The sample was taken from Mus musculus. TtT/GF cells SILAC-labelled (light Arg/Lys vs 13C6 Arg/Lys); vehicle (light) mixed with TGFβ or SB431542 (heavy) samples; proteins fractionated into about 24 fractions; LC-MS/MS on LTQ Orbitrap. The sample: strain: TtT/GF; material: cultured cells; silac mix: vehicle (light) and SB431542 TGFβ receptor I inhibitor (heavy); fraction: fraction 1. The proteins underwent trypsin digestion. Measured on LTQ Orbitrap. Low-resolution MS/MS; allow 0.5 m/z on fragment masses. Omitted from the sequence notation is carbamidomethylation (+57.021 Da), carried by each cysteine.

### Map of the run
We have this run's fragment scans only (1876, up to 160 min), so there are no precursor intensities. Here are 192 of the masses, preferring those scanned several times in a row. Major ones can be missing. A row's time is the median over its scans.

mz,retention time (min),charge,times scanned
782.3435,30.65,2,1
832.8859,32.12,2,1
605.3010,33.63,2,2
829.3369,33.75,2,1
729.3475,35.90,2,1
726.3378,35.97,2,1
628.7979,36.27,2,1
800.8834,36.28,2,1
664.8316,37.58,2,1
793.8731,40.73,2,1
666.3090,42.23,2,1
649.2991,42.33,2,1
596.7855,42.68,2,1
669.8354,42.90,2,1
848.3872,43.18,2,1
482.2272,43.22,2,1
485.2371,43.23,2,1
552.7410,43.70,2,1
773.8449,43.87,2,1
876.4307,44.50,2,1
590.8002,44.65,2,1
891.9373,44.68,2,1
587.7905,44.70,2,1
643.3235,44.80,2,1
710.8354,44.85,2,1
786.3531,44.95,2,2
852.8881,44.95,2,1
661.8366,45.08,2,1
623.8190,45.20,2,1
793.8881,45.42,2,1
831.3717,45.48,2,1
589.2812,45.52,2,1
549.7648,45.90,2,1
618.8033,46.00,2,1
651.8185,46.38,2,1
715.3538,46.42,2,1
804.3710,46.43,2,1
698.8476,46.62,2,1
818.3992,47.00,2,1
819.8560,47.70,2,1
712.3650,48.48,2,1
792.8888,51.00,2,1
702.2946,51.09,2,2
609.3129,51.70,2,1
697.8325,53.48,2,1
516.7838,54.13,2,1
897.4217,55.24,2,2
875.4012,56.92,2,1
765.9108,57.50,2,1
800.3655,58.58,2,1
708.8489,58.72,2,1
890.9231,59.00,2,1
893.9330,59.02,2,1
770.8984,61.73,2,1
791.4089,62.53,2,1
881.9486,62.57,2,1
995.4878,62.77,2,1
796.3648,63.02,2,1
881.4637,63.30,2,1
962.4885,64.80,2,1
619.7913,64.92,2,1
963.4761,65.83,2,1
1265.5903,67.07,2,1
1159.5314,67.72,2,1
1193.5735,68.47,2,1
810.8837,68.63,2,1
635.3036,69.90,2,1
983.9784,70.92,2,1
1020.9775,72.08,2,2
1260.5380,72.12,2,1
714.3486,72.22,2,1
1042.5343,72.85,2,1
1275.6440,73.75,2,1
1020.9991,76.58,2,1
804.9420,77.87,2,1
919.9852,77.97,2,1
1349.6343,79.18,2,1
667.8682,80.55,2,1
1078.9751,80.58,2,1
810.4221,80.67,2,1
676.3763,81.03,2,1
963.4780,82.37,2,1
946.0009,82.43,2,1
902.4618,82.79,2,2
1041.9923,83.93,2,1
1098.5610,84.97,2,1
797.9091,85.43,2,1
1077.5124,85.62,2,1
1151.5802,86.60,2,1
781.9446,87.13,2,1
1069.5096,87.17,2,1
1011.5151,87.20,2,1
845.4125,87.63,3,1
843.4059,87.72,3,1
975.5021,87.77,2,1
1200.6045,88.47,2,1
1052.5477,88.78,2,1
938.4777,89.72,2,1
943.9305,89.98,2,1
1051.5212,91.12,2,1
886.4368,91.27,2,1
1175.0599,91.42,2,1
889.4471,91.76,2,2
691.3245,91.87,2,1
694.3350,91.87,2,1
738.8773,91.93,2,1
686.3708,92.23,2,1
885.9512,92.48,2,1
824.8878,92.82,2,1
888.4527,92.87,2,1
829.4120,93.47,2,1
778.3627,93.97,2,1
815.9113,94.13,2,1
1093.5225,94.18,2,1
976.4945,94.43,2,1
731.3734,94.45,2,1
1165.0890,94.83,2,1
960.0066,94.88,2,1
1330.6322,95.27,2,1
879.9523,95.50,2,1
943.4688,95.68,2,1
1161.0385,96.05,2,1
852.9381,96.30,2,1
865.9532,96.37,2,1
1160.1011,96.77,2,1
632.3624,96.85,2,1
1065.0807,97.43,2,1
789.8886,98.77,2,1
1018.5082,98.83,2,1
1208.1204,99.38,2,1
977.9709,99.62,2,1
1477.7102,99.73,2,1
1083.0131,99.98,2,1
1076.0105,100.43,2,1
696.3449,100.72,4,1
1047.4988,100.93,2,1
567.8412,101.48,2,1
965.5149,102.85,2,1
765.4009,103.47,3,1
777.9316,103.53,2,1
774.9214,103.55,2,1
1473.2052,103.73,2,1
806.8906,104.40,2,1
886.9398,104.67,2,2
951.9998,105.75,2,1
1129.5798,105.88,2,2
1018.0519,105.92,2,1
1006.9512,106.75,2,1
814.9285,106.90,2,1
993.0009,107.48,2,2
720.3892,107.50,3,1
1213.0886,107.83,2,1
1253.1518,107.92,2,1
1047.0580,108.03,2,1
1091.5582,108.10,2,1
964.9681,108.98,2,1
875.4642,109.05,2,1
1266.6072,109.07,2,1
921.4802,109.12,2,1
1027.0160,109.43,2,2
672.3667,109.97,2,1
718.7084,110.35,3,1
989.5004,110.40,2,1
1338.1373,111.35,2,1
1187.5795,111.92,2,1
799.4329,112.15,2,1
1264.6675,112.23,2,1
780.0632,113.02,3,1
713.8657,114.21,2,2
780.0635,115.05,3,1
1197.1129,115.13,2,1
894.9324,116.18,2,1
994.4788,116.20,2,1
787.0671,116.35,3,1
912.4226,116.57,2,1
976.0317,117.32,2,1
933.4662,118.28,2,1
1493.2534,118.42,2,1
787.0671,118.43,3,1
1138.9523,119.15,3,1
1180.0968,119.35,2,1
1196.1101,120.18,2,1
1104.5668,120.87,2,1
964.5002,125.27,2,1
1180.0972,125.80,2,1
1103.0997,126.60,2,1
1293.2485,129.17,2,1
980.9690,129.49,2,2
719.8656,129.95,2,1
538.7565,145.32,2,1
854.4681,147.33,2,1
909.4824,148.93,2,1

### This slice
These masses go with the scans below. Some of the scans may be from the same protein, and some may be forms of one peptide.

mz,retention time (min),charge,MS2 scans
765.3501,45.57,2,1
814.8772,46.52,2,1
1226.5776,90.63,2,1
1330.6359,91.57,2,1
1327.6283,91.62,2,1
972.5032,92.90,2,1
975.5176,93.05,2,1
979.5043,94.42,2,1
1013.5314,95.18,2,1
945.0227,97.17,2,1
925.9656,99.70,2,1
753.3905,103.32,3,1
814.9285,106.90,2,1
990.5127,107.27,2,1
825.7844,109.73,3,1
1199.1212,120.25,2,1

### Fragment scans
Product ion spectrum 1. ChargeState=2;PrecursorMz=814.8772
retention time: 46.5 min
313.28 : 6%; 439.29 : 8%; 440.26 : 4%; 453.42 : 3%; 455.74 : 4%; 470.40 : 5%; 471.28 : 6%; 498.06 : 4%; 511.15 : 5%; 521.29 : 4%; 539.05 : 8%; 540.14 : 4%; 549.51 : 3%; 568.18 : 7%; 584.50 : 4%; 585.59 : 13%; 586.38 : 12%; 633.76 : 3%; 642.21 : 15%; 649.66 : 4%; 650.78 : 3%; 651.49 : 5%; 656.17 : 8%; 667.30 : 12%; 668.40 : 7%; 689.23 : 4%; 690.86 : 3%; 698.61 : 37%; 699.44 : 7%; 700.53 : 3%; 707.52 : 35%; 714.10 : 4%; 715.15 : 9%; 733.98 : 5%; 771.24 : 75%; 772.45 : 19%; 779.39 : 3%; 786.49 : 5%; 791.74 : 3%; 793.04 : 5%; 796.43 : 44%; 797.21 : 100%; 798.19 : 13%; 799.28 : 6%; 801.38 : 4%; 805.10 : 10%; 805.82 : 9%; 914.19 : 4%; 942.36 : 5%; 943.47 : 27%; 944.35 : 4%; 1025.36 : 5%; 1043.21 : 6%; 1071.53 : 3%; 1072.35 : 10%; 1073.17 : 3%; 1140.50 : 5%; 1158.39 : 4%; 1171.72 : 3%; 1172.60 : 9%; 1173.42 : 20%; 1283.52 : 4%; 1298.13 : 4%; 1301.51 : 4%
Best hit: VDIQTEDLEDGTCK(+6.02)
Conf.: high
Assigned peaks: 313.28 y2; 439.29 b4-NH3; 471.28 y4; 539.05 b5-H2O; 568.18 y5-H2O; 642.21 y11-H2O++; 707.52 y12++; 715.15 y6; 801.38 b7; 805.82 parent-H2O++; 943.47 y8; 944.35 y8 isotope; 1025.36 b9-H2O; 1072.35 y9; 1073.17 y9 isotope; 1140.50 b10-H2O; 1158.39 b10; 1173.42 y10; 1283.52 y11-H2O; 1301.51 y11

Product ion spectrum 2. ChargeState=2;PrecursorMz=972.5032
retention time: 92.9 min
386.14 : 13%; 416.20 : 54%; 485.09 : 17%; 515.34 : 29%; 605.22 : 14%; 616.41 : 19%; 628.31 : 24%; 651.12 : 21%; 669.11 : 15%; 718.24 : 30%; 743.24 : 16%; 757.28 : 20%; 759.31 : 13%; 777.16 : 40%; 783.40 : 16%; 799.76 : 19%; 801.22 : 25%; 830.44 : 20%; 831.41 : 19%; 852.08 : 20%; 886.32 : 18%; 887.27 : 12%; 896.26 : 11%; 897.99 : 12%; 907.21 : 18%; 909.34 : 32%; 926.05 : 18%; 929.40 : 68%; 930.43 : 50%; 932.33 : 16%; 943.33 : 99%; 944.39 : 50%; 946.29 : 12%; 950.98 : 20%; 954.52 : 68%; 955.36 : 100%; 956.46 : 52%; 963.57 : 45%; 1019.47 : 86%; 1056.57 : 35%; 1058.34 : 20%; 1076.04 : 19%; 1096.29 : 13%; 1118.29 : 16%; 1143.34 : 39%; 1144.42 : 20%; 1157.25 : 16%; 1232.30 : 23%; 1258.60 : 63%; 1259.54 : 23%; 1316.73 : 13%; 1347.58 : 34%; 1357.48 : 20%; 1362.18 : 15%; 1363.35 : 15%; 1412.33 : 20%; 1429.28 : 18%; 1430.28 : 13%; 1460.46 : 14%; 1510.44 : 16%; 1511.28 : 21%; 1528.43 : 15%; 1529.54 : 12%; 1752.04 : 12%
Best hit: QLEESVDSLGEELVQLR
Conf.: high
Assigned peaks: 416.20 y3; 515.34 y4; 628.31 y5; 669.11 b6-NH3; 757.28 y6; 783.40 b7-H2O; 801.22 b7; 852.08 y15++; 886.32 y7; 887.27 y7 isotope; 943.33 y8; 944.39 y8 isotope; 963.57 parent-H2O++; 1056.57 y9; 1058.34 b10; 1143.34 y10; 1144.42 y10 isotope; 1258.60 y11; 1259.54 y11 isotope; 1316.73 b12; 1357.48 y12

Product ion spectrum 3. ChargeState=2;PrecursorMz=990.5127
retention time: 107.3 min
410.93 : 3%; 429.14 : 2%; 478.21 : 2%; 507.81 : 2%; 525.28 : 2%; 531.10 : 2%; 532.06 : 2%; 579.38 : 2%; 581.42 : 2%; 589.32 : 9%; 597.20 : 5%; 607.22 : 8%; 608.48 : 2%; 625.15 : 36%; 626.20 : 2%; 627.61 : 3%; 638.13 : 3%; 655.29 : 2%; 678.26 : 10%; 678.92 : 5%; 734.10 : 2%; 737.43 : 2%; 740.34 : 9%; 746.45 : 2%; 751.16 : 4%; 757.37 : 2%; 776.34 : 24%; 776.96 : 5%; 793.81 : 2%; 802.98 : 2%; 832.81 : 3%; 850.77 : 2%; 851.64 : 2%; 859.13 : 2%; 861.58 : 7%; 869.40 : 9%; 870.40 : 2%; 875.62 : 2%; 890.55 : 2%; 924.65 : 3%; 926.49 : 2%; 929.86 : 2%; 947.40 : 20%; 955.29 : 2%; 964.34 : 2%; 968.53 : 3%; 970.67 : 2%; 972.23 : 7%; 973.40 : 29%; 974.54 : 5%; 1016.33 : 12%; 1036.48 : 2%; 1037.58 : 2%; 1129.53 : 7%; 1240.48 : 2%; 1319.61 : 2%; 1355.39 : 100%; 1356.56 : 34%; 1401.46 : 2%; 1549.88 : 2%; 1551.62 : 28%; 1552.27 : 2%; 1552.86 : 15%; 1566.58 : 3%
Best hit: EEGLPVPELFEDPLFSR(+6.02)
Conf.: high
Assigned peaks: 410.93 b4-H2O; 597.20 a6; 625.15 y5 or b6; 678.26 y11++; 740.34 y6; 776.34 y13++; 832.81 y14++; 861.58 y15++; 869.40 y7; 870.40 y7 isotope; 964.34 b9; 1016.33 y8; 1129.53 y9; 1355.39 y11 or b12; 1551.62 y13

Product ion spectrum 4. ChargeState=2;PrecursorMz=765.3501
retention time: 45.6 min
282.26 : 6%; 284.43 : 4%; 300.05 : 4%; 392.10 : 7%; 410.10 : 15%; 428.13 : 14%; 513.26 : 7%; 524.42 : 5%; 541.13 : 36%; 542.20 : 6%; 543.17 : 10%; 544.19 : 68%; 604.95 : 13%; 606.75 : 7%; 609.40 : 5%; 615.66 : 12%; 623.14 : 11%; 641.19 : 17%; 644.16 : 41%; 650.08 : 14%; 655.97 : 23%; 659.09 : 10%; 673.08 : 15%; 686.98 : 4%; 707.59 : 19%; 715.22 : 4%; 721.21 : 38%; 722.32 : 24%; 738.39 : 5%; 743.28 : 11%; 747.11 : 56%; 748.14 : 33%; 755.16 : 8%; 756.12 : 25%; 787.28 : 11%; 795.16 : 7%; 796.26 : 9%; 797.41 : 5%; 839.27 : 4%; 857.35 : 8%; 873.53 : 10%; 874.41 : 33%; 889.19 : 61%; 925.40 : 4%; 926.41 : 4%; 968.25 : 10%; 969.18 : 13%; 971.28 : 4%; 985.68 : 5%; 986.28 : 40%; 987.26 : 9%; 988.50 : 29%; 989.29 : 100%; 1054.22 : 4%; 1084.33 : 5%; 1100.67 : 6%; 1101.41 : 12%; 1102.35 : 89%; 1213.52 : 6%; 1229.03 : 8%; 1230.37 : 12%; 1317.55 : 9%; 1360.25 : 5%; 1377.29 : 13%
Best hit: DPSQIDSNEPYMK(+6.02)
Conf.: high
Assigned peaks: 300.05 b3; 410.10 b4-H2O; 428.13 b4; 513.26 a5; 541.13 b5; 542.20 b5 isotope; 544.19 y4; 606.75 y10-H2O++; 615.66 y10++; 659.09 y11++; 673.08 y5; 707.59 y12++; 715.22 a7; 743.28 b7; 756.12 parent-H2O++; 787.28 y6; 839.27 b8-H2O; 857.35 b8 or y7-NH3; 874.41 y7; 968.25 b9-H2O; 969.18 b9-NH3; 971.28 y8-H2O; 986.28 b9; 987.26 b9 isotope; 989.29 y8; 1084.33 y9-H2O; 1102.35 y9; 1213.52 y10-NH3; 1230.37 y10; 1317.55 y11; 1377.29 b12

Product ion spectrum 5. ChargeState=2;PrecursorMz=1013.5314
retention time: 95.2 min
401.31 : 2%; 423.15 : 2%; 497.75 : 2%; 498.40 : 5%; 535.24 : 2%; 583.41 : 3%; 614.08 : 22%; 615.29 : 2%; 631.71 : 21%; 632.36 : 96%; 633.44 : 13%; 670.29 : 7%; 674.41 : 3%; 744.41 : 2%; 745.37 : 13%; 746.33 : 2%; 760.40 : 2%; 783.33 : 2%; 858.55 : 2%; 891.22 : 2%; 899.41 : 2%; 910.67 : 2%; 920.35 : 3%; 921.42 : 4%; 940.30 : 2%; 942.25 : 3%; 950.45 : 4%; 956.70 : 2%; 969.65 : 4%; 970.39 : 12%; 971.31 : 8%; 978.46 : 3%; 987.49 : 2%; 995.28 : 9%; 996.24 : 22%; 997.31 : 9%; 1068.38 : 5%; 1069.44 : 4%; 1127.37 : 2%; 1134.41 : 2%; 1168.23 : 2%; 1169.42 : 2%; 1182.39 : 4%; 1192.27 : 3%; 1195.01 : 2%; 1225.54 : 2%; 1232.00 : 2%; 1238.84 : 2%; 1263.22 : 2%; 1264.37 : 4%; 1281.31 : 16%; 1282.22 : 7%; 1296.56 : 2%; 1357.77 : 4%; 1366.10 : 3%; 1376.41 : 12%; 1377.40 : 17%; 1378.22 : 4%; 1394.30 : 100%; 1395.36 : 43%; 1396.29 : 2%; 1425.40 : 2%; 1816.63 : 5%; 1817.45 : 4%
Best hit: ALYLSDNDFEILPPDIGK(+6.02)
Conf.: high
Assigned peaks: 614.08 y6-H2O; 632.36 y6; 633.44 y6 isotope; 745.37 y7; 746.33 y7 isotope; 783.33 y14++; 858.55 y8; 921.42 y16++; 970.39 y9-NH3; 971.31 y9-NH3 isotope; 987.49 y9; 1168.23 b10; 1263.22 b11-H2O; 1264.37 b11-NH3; 1281.31 b11; 1282.22 b11 isotope; 1376.41 b12-H2O; 1377.40 b12-NH3; 1378.22 b12-NH3 isotope; 1394.30 b12; 1395.36 b12 isotope; 1816.63 b16; 1817.45 b16 isotope

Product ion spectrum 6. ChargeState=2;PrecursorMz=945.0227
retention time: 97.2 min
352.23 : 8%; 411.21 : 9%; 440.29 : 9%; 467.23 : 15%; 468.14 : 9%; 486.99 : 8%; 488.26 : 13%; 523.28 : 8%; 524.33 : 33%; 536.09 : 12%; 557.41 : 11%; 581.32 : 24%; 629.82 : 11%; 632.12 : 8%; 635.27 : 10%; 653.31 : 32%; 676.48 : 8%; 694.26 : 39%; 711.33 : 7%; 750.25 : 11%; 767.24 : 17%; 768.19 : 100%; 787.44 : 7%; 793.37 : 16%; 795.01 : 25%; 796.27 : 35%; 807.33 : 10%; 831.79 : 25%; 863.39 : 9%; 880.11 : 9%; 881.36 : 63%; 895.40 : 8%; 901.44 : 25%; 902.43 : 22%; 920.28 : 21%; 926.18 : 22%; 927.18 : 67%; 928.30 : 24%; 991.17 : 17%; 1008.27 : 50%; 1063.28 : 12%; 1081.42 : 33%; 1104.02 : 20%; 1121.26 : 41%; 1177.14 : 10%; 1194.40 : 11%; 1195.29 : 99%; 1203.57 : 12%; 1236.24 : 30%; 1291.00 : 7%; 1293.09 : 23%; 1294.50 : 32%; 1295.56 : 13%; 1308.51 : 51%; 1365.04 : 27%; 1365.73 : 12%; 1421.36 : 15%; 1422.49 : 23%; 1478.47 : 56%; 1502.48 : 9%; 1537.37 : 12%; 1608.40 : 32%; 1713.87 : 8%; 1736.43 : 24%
Best hit: ILAIGLINEALDEGDAQK(+6.02)
Conf.: high
Assigned peaks: 352.23 y3; 411.21 b4; 467.23 y4; 524.33 y5; 581.32 b6; 653.31 y6; 676.48 b7-H2O; 694.26 b7; 711.33 y13++; 750.25 y7-H2O; 768.19 y7; 787.44 y15-H2O++; 796.27 y15++; 831.79 y16++; 881.36 y8; 920.28 b9-NH3; 1008.27 b10; 1063.28 y10-H2O; 1081.42 y10; 1121.26 b11; 1195.29 y11; 1308.51 y12; 1365.73 b13; 1421.36 y13; 1422.49 b14; 1478.47 y14; 1537.37 b15; 1608.40 b16; 1736.43 b17

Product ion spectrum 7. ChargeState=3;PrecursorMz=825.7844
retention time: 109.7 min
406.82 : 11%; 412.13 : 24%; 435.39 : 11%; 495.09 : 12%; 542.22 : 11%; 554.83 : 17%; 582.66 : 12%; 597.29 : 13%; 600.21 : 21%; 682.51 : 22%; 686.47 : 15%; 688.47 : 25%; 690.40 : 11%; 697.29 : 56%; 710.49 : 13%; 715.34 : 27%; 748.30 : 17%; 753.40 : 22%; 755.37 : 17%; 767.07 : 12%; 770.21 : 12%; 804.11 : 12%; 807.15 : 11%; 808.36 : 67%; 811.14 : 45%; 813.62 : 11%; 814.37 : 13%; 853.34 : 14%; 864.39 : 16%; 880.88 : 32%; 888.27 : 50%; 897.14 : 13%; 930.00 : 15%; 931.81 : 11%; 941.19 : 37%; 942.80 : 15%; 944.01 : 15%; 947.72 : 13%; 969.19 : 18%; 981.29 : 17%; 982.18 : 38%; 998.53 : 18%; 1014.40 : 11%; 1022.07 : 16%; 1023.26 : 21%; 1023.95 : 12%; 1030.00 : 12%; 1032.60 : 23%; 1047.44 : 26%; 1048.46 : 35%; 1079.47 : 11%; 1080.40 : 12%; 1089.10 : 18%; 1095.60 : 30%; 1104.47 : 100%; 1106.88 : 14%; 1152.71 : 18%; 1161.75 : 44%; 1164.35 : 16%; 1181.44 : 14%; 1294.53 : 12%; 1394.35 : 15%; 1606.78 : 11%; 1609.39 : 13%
Best hit: GVAALTSDPAVQAIVLDTASDVLDK(+6.02)
Conf.: fairly high
Assigned peaks: 412.13 b5; 495.09 b6-H2O; 600.21 b7; 688.47 b15-H2O++; 697.29 b15++; 715.34 b8; 753.40 y7; 811.14 b17++; 880.88 y17++; 888.27 b19-H2O++; 941.19 b20++; 969.19 y9; 982.18 y19++; 998.53 b21++; 1032.60 y20++; 1048.46 b22++; 1089.10 y21++; 1095.60 b23-H2O++; 1104.47 b23++; 1161.75 b24++; 1181.44 y11 or b13; 1294.53 y12 or b14

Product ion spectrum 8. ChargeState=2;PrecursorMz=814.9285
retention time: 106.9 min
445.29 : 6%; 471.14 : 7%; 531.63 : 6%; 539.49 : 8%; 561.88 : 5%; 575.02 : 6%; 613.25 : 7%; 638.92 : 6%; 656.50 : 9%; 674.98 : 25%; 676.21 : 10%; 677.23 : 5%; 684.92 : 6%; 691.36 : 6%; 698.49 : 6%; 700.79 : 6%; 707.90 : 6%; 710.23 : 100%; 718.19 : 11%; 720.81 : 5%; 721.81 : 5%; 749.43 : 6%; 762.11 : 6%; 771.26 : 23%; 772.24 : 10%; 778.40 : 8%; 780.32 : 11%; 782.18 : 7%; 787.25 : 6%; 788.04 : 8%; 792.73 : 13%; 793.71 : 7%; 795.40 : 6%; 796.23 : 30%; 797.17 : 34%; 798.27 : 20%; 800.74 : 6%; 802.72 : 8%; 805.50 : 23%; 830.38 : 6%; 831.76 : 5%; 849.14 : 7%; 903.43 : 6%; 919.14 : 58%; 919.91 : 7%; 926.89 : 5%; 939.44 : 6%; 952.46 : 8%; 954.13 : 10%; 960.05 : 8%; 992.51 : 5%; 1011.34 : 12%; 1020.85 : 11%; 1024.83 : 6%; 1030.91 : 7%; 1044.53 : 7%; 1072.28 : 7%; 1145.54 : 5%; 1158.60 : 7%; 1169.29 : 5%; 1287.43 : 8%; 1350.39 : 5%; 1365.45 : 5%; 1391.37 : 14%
Best hit: DLIEFGMIPEFVGR(+6.02)
Conf.: high
Assigned peaks: 471.14 b4; 613.25 y5; 674.98 b6; 700.79 y12++; 710.23 y6; 788.04 b7-H2O; 805.50 parent-H2O++; 919.14 b8; 954.13 y8; 1011.34 y9; 1287.43 y11; 1391.37 b12

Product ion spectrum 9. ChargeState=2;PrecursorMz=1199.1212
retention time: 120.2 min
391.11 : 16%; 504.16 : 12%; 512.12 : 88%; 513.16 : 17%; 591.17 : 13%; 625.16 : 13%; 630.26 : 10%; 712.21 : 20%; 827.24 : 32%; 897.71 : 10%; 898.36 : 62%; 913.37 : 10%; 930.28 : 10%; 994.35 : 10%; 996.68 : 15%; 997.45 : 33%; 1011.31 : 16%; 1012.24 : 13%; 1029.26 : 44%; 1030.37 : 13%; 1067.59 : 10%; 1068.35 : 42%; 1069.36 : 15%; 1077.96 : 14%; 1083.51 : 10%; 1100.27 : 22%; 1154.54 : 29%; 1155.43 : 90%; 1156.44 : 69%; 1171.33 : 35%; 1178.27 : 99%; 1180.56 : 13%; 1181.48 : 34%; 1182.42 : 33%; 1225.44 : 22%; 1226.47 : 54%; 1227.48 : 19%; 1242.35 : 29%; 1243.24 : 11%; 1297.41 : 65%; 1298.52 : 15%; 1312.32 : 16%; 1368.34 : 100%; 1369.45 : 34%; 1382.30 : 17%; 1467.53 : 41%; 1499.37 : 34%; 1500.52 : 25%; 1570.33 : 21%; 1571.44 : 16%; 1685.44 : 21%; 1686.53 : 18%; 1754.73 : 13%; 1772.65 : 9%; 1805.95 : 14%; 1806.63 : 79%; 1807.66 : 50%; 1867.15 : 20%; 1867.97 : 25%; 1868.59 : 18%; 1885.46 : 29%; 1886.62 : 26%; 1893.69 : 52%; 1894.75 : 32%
Best hit: NEFLSPELVAAASAVADSLPFDK(+6.02)
Conf.: high
Assigned peaks: 391.11 b3; 504.16 b4; 512.12 y4; 513.16 y4 isotope; 591.17 b5; 625.16 y5; 712.21 y6; 827.24 y7; 898.36 y8; 913.37 b8-NH3; 930.28 b8; 997.45 y9; 1011.31 b9-H2O; 1029.26 b9; 1030.37 b9 isotope; 1068.35 y10; 1069.36 y10 isotope; 1100.27 b10; 1155.43 y11; 1156.44 y11 isotope; 1171.33 b11; 1225.44 b12-NH3; 1226.47 y12; 1227.48 y12 isotope; 1242.35 b12; 1243.24 b12 isotope; 1297.41 y13; 1298.52 y13 isotope; 1312.32 b13-NH3; 1368.34 y14; 1369.45 y14 isotope; 1467.53 y15; 1499.37 b15; 1500.52 b15 isotope; 1570.33 b16; 1571.44 b16 isotope; 1685.44 b17; 1686.53 b17 isotope; 1754.73 b18-H2O; 1772.65 b18; 1806.63 y18; 1807.66 y18 isotope; 1868.59 b19-NH3; 1885.46 b19; 1886.62 b19 isotope; 1893.69 y19; 1894.75 y19 isotope

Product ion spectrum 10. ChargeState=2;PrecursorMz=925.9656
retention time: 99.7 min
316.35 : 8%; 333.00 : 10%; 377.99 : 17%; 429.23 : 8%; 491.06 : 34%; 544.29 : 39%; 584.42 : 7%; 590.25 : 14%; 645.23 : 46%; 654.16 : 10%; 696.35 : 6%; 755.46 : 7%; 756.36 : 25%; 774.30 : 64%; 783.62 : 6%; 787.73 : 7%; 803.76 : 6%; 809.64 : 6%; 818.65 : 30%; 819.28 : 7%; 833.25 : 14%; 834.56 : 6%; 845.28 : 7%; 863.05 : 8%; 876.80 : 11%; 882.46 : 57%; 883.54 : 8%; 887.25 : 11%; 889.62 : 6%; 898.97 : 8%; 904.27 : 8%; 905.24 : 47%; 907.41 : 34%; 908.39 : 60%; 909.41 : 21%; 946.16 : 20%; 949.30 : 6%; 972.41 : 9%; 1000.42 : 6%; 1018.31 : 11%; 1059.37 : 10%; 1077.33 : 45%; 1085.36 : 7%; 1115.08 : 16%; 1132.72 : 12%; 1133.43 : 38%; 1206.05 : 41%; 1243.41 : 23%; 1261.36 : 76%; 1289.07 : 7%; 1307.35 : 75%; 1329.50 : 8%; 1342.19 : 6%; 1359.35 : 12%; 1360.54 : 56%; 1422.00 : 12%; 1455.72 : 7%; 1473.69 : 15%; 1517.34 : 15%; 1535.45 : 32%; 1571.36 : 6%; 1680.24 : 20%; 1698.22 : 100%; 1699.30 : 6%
Best hit: DVYIVQDLMETDLYK(+6.02)
Conf.: high
Assigned peaks: 377.99 b3; 429.23 y3; 491.06 b4; 544.29 y4; 590.25 b5; 645.23 y5; 756.36 y6-H2O; 774.30 y6; 818.65 y13++; 833.25 b7; 887.25 y7-H2O; 905.24 y7; 946.16 b8; 1000.42 y8-H2O; 1018.31 y8; 1059.37 b9-H2O; 1077.33 b9; 1133.43 y9; 1243.41 y10-H2O; 1261.36 y10; 1307.35 b11; 1360.54 y11; 1455.72 y12-H2O; 1473.69 y12; 1535.45 b13

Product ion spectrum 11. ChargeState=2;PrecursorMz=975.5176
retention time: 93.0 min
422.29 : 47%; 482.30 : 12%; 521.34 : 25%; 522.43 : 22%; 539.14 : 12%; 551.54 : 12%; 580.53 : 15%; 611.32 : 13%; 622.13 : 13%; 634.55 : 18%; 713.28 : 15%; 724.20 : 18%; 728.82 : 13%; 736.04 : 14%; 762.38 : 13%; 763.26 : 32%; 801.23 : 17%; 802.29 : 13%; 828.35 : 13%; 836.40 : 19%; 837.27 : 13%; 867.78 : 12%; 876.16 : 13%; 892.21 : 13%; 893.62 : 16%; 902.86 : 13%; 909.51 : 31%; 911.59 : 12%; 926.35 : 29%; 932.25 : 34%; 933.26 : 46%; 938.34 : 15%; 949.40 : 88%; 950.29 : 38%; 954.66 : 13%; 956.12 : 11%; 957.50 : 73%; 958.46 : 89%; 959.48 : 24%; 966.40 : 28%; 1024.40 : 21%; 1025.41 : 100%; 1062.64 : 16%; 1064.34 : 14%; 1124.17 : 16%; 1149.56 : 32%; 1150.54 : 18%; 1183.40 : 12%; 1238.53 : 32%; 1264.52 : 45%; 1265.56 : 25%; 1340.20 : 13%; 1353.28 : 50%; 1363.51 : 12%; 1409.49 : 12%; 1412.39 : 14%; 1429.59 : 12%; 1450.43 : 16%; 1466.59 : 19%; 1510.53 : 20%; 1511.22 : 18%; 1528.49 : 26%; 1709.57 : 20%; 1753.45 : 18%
Relative to scan 2, the neutral mass is about 6.03 Da heavier. Recurring here: scan 2's b7. Shifted by that mass: that scan's y3 to 422.29, y4 to 521.34, y5 to 634.55, y6 to 763.26, y7 to 892.21.
Best hit: QLEESVDSLGEELVQLR(+6.02)
Conf.: fairly high
Assigned peaks: 422.29 y3; 521.34 y4; 634.55 y5; 763.26 y6; 801.23 b7; 892.21 y7; 911.59 y16++; 949.40 y8; 950.29 y8 isotope; 966.40 parent-H2O++; 1062.64 y9; 1149.56 y10; 1150.54 y10 isotope; 1264.52 y11; 1265.56 y11 isotope; 1363.51 y12; 1412.39 b13-NH3; 1429.59 b13; 1450.43 y13; 1510.53 b14-H2O; 1528.49 b14

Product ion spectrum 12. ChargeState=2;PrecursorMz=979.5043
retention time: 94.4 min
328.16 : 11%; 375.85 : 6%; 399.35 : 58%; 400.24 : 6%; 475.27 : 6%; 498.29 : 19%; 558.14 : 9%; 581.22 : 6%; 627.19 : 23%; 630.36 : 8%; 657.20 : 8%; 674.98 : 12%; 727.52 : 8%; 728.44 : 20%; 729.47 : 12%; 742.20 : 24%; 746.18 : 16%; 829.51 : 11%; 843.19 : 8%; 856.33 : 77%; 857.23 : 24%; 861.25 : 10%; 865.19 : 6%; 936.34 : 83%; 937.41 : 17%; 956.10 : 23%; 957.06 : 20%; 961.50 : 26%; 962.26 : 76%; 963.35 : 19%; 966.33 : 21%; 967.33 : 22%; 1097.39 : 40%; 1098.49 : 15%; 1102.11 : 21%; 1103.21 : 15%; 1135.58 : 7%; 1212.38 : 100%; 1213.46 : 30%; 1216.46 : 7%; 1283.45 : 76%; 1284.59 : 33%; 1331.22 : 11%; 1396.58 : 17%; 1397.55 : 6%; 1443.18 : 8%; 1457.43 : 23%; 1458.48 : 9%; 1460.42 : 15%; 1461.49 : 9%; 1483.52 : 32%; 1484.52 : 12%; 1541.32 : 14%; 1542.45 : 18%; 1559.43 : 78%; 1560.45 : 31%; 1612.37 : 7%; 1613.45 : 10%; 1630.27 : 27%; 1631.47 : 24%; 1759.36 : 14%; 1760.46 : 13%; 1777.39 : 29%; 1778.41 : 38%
Best hit: VFEVSLADLQNDEVAFR(+6.02)
Conf.: high
Assigned peaks: 328.16 y2; 375.85 b3; 399.35 y3; 400.24 y3 isotope; 475.27 b4; 498.29 y4; 627.19 y5; 657.20 b6-H2O; 674.98 b6; 742.20 y6; 746.18 b7; 843.19 b8-H2O; 856.33 y7; 857.23 y7 isotope; 861.25 b8; 966.33 y8-H2O; 967.33 y8-NH3; 1097.39 y9; 1098.49 y9 isotope; 1212.38 y10; 1213.46 y10 isotope; 1216.46 b11; 1283.45 y11; 1284.59 y11 isotope; 1396.58 y12; 1397.55 y12 isotope; 1460.42 b13; 1461.49 b13 isotope; 1483.52 y13; 1484.52 y13 isotope; 1542.45 b14-NH3; 1559.43 b14; 1560.45 b14 isotope; 1612.37 b15-H2O

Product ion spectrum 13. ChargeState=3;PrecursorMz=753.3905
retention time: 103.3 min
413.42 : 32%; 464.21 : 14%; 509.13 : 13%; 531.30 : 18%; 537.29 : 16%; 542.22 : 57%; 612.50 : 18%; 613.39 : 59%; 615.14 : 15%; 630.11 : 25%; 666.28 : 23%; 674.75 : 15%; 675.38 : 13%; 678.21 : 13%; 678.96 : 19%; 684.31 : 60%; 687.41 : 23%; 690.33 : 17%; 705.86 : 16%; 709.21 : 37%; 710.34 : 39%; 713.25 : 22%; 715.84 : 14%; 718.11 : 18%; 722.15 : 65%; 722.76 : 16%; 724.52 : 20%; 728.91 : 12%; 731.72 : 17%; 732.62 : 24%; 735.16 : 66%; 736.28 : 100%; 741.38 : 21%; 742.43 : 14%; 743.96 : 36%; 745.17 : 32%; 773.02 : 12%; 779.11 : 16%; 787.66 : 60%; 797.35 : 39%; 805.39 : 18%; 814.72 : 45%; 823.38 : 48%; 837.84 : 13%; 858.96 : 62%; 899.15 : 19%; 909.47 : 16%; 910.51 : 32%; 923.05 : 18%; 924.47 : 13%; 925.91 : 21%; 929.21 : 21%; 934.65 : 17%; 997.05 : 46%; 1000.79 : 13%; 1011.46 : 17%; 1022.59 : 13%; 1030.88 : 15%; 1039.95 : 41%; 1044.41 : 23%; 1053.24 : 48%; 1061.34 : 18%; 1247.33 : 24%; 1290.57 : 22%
Best hit: SQDAEVGDGTTSVTLLAAEFLK(+6.02)
Conf.: high
Assigned peaks: 413.42 y3; 531.30 b11++ or b5; 542.22 y4; 613.39 y5; 630.11 b6; 674.75 b14++; 684.31 y6; 728.91 y14++; 731.72 b15++; 787.66 b16++; 797.35 y7; 814.72 y16++; 823.38 b17++; 858.96 b18++; 910.51 y8; 929.21 y18++; 997.05 b20++; 1011.46 y9; 1053.24 b21++; 1061.34 b11; 1247.33 b13

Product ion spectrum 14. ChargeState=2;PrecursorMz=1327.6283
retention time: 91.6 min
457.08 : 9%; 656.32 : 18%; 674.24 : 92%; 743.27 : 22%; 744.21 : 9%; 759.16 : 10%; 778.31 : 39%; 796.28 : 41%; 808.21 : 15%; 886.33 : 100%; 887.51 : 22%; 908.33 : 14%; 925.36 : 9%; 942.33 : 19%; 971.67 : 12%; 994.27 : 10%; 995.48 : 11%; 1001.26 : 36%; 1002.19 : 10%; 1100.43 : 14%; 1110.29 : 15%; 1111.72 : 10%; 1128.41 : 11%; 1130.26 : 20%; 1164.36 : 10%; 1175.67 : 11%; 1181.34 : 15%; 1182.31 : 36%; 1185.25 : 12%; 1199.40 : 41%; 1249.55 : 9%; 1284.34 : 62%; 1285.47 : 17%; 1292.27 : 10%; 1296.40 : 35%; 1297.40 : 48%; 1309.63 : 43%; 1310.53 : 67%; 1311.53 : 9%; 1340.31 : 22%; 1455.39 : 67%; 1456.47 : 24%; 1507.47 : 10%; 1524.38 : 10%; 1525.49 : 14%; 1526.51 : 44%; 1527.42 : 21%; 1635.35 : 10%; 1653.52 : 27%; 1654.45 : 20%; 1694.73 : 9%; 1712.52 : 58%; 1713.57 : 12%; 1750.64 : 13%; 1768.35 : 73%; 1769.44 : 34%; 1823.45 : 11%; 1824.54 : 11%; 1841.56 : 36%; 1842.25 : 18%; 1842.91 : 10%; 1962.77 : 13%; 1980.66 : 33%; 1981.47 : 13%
Best hit: VWGNVGTVEWADPIEDPDPEVMAK
Conf.: fairly high
Assigned peaks: 457.08 b4; 674.24 y6; 886.33 y8; 887.51 y8 isotope; 942.33 b9; 1001.26 y9; 1002.19 y9 isotope; 1110.29 b10-H2O; 1128.41 b10; 1130.26 y10; 1181.34 b11-H2O; 1182.31 b11-NH3; 1199.40 b11; 1296.40 b12-H2O; 1340.31 y12; 1455.39 y13; 1456.47 y13 isotope; 1507.47 b14-NH3; 1524.38 b14; 1526.51 y14; 1527.42 y14 isotope; 1653.52 b15; 1654.45 b15 isotope; 1712.52 y15; 1713.57 y15 isotope; 1750.64 b16-H2O; 1841.56 y16; 1980.66 b18; 1981.47 b18 isotope

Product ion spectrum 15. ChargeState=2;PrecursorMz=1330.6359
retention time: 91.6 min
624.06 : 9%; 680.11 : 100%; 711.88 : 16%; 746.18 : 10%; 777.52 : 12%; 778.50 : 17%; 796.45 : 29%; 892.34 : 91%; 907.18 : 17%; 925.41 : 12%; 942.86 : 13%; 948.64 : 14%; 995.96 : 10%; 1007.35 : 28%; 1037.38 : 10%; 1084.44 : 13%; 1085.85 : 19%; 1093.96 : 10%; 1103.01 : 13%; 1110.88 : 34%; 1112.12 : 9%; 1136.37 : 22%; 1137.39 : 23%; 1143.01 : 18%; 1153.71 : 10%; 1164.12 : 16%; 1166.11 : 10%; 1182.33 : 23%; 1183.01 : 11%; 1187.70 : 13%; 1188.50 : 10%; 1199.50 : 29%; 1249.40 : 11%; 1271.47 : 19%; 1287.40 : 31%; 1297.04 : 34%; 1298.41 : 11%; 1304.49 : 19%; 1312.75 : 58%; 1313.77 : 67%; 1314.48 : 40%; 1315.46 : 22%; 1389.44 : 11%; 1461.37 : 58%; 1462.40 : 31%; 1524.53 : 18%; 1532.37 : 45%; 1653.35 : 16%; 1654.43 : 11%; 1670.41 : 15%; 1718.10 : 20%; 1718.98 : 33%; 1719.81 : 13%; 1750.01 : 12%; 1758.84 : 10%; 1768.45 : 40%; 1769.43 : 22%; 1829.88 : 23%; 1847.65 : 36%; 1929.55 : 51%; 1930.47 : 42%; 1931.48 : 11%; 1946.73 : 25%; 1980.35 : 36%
Compared with scan 14, the neutral mass is about 6.02 Da heavier. Recurring here: that scan's b11 and b14. Moved by the same mass: scan 14's y6 to 680.11, y8 to 892.34, y9 to 1007.35, y10 to 1136.37, y13 to 1461.37.
Best hit: VWGNVGTVEWADPIEDPDPEVMAK(+6.02)
Conf.: high
Assigned peaks: 680.11 y6; 892.34 y8; 925.41 b9-NH3; 1007.35 y9; 1136.37 y10; 1182.33 b11-NH3; 1199.50 b11; 1249.40 y11; 1314.48 b12; 1315.46 b12 isotope; 1461.37 y13; 1462.40 y13 isotope; 1524.53 b14; 1532.37 y14; 1718.98 y15; 1719.81 y15 isotope; 1768.45 b16; 1769.43 b16 isotope; 1847.65 y16; 1946.73 y17

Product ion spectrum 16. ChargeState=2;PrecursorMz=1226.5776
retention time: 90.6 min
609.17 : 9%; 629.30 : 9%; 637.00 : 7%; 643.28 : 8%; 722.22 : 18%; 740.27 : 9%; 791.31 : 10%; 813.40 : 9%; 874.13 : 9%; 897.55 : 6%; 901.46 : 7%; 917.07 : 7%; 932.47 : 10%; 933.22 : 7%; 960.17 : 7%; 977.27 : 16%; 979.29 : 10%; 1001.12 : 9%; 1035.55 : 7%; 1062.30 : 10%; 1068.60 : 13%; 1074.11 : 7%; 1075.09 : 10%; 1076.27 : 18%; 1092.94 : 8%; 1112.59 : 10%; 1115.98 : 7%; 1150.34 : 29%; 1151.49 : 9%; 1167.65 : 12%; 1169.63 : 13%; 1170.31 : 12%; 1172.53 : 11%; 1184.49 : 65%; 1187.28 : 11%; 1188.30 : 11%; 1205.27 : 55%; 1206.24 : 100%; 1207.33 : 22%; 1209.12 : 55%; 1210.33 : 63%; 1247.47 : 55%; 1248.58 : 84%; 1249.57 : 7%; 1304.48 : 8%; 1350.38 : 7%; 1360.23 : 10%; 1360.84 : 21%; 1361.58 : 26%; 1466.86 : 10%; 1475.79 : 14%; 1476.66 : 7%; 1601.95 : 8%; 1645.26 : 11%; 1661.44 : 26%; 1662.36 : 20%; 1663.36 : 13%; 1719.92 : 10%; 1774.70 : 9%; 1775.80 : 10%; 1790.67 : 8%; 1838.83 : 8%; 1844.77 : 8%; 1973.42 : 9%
Best hit: WMEACLGEDLPPTTELEEGLR(+6.02)
Conf.: fairly high
Assigned peaks: 609.17 y5; 722.22 y6; 791.31 b6; 960.17 b8-NH3; 977.27 b8; 1035.55 y9-H2O; 1074.11 b9-H2O; 1150.34 y10; 1151.49 y10 isotope; 1187.28 b10-H2O; 1205.27 b10; 1247.47 y11; 1475.79 y13; 1476.66 y13 isotope; 1661.44 y15; 1662.36 y15 isotope; 1774.70 y16; 1775.80 y16 isotope

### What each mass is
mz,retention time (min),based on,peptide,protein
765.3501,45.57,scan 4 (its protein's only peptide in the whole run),DPSQIDSNEPYMK(+6.02),Eif3i (rests on one peptide)
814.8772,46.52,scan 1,VDIQTEDLEDGTCK(+6.02),Flnb
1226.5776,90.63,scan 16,WMEACLGEDLPPTTELEEGLR(+6.02),Iqgap1
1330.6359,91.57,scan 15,VWGNVGTVEWADPIEDPDPEVMAK(+6.02),Syncrip
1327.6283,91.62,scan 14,VWGNVGTVEWADPIEDPDPEVMAK,Syncrip
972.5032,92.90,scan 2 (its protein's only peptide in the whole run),QLEESVDSLGEELVQLR,Kif5b (rests on one peptide)
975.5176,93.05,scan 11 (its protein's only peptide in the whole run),QLEESVDSLGEELVQLR(+6.02),Kif5b (rests on one peptide)
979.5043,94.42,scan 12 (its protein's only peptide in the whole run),VFEVSLADLQNDEVAFR(+6.02),Rps3a (rests on one peptide)
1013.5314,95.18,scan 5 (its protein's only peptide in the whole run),ALYLSDNDFEILPPDIGK(+6.02),Rsu1 (rests on one peptide)
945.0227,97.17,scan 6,ILAIGLINEALDEGDAQK(+6.02),Iqgap1
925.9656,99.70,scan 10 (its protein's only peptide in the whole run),DVYIVQDLMETDLYK(+6.02),Mapk1 (or a close relative) (rests on one peptide)
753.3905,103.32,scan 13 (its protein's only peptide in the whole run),SQDAEVGDGTTSVTLLAAEFLK(+6.02),Cct7 (rests on one peptide)
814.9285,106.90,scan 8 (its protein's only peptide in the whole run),DLIEFGMIPEFVGR(+6.02),Clpx (rests on one peptide)
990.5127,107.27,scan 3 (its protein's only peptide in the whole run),EEGLPVPELFEDPLFSR(+6.02),Crot (rests on one peptide)
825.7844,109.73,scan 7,GVAALTSDPAVQAIVLDTASDVLDK(+6.02),Tln1
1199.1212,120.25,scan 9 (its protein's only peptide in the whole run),NEFLSPELVAAASAVADSLPFDK(+6.02),Mrps31 (rests on one peptide)

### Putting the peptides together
- Scans 6 and 16: 2 peptides of Ras GTPase-activating-like protein IQGAP1 (Iqgap1, Q9JKF1). These scans cover residues 53-73 and 539-556 of its 1657 residues.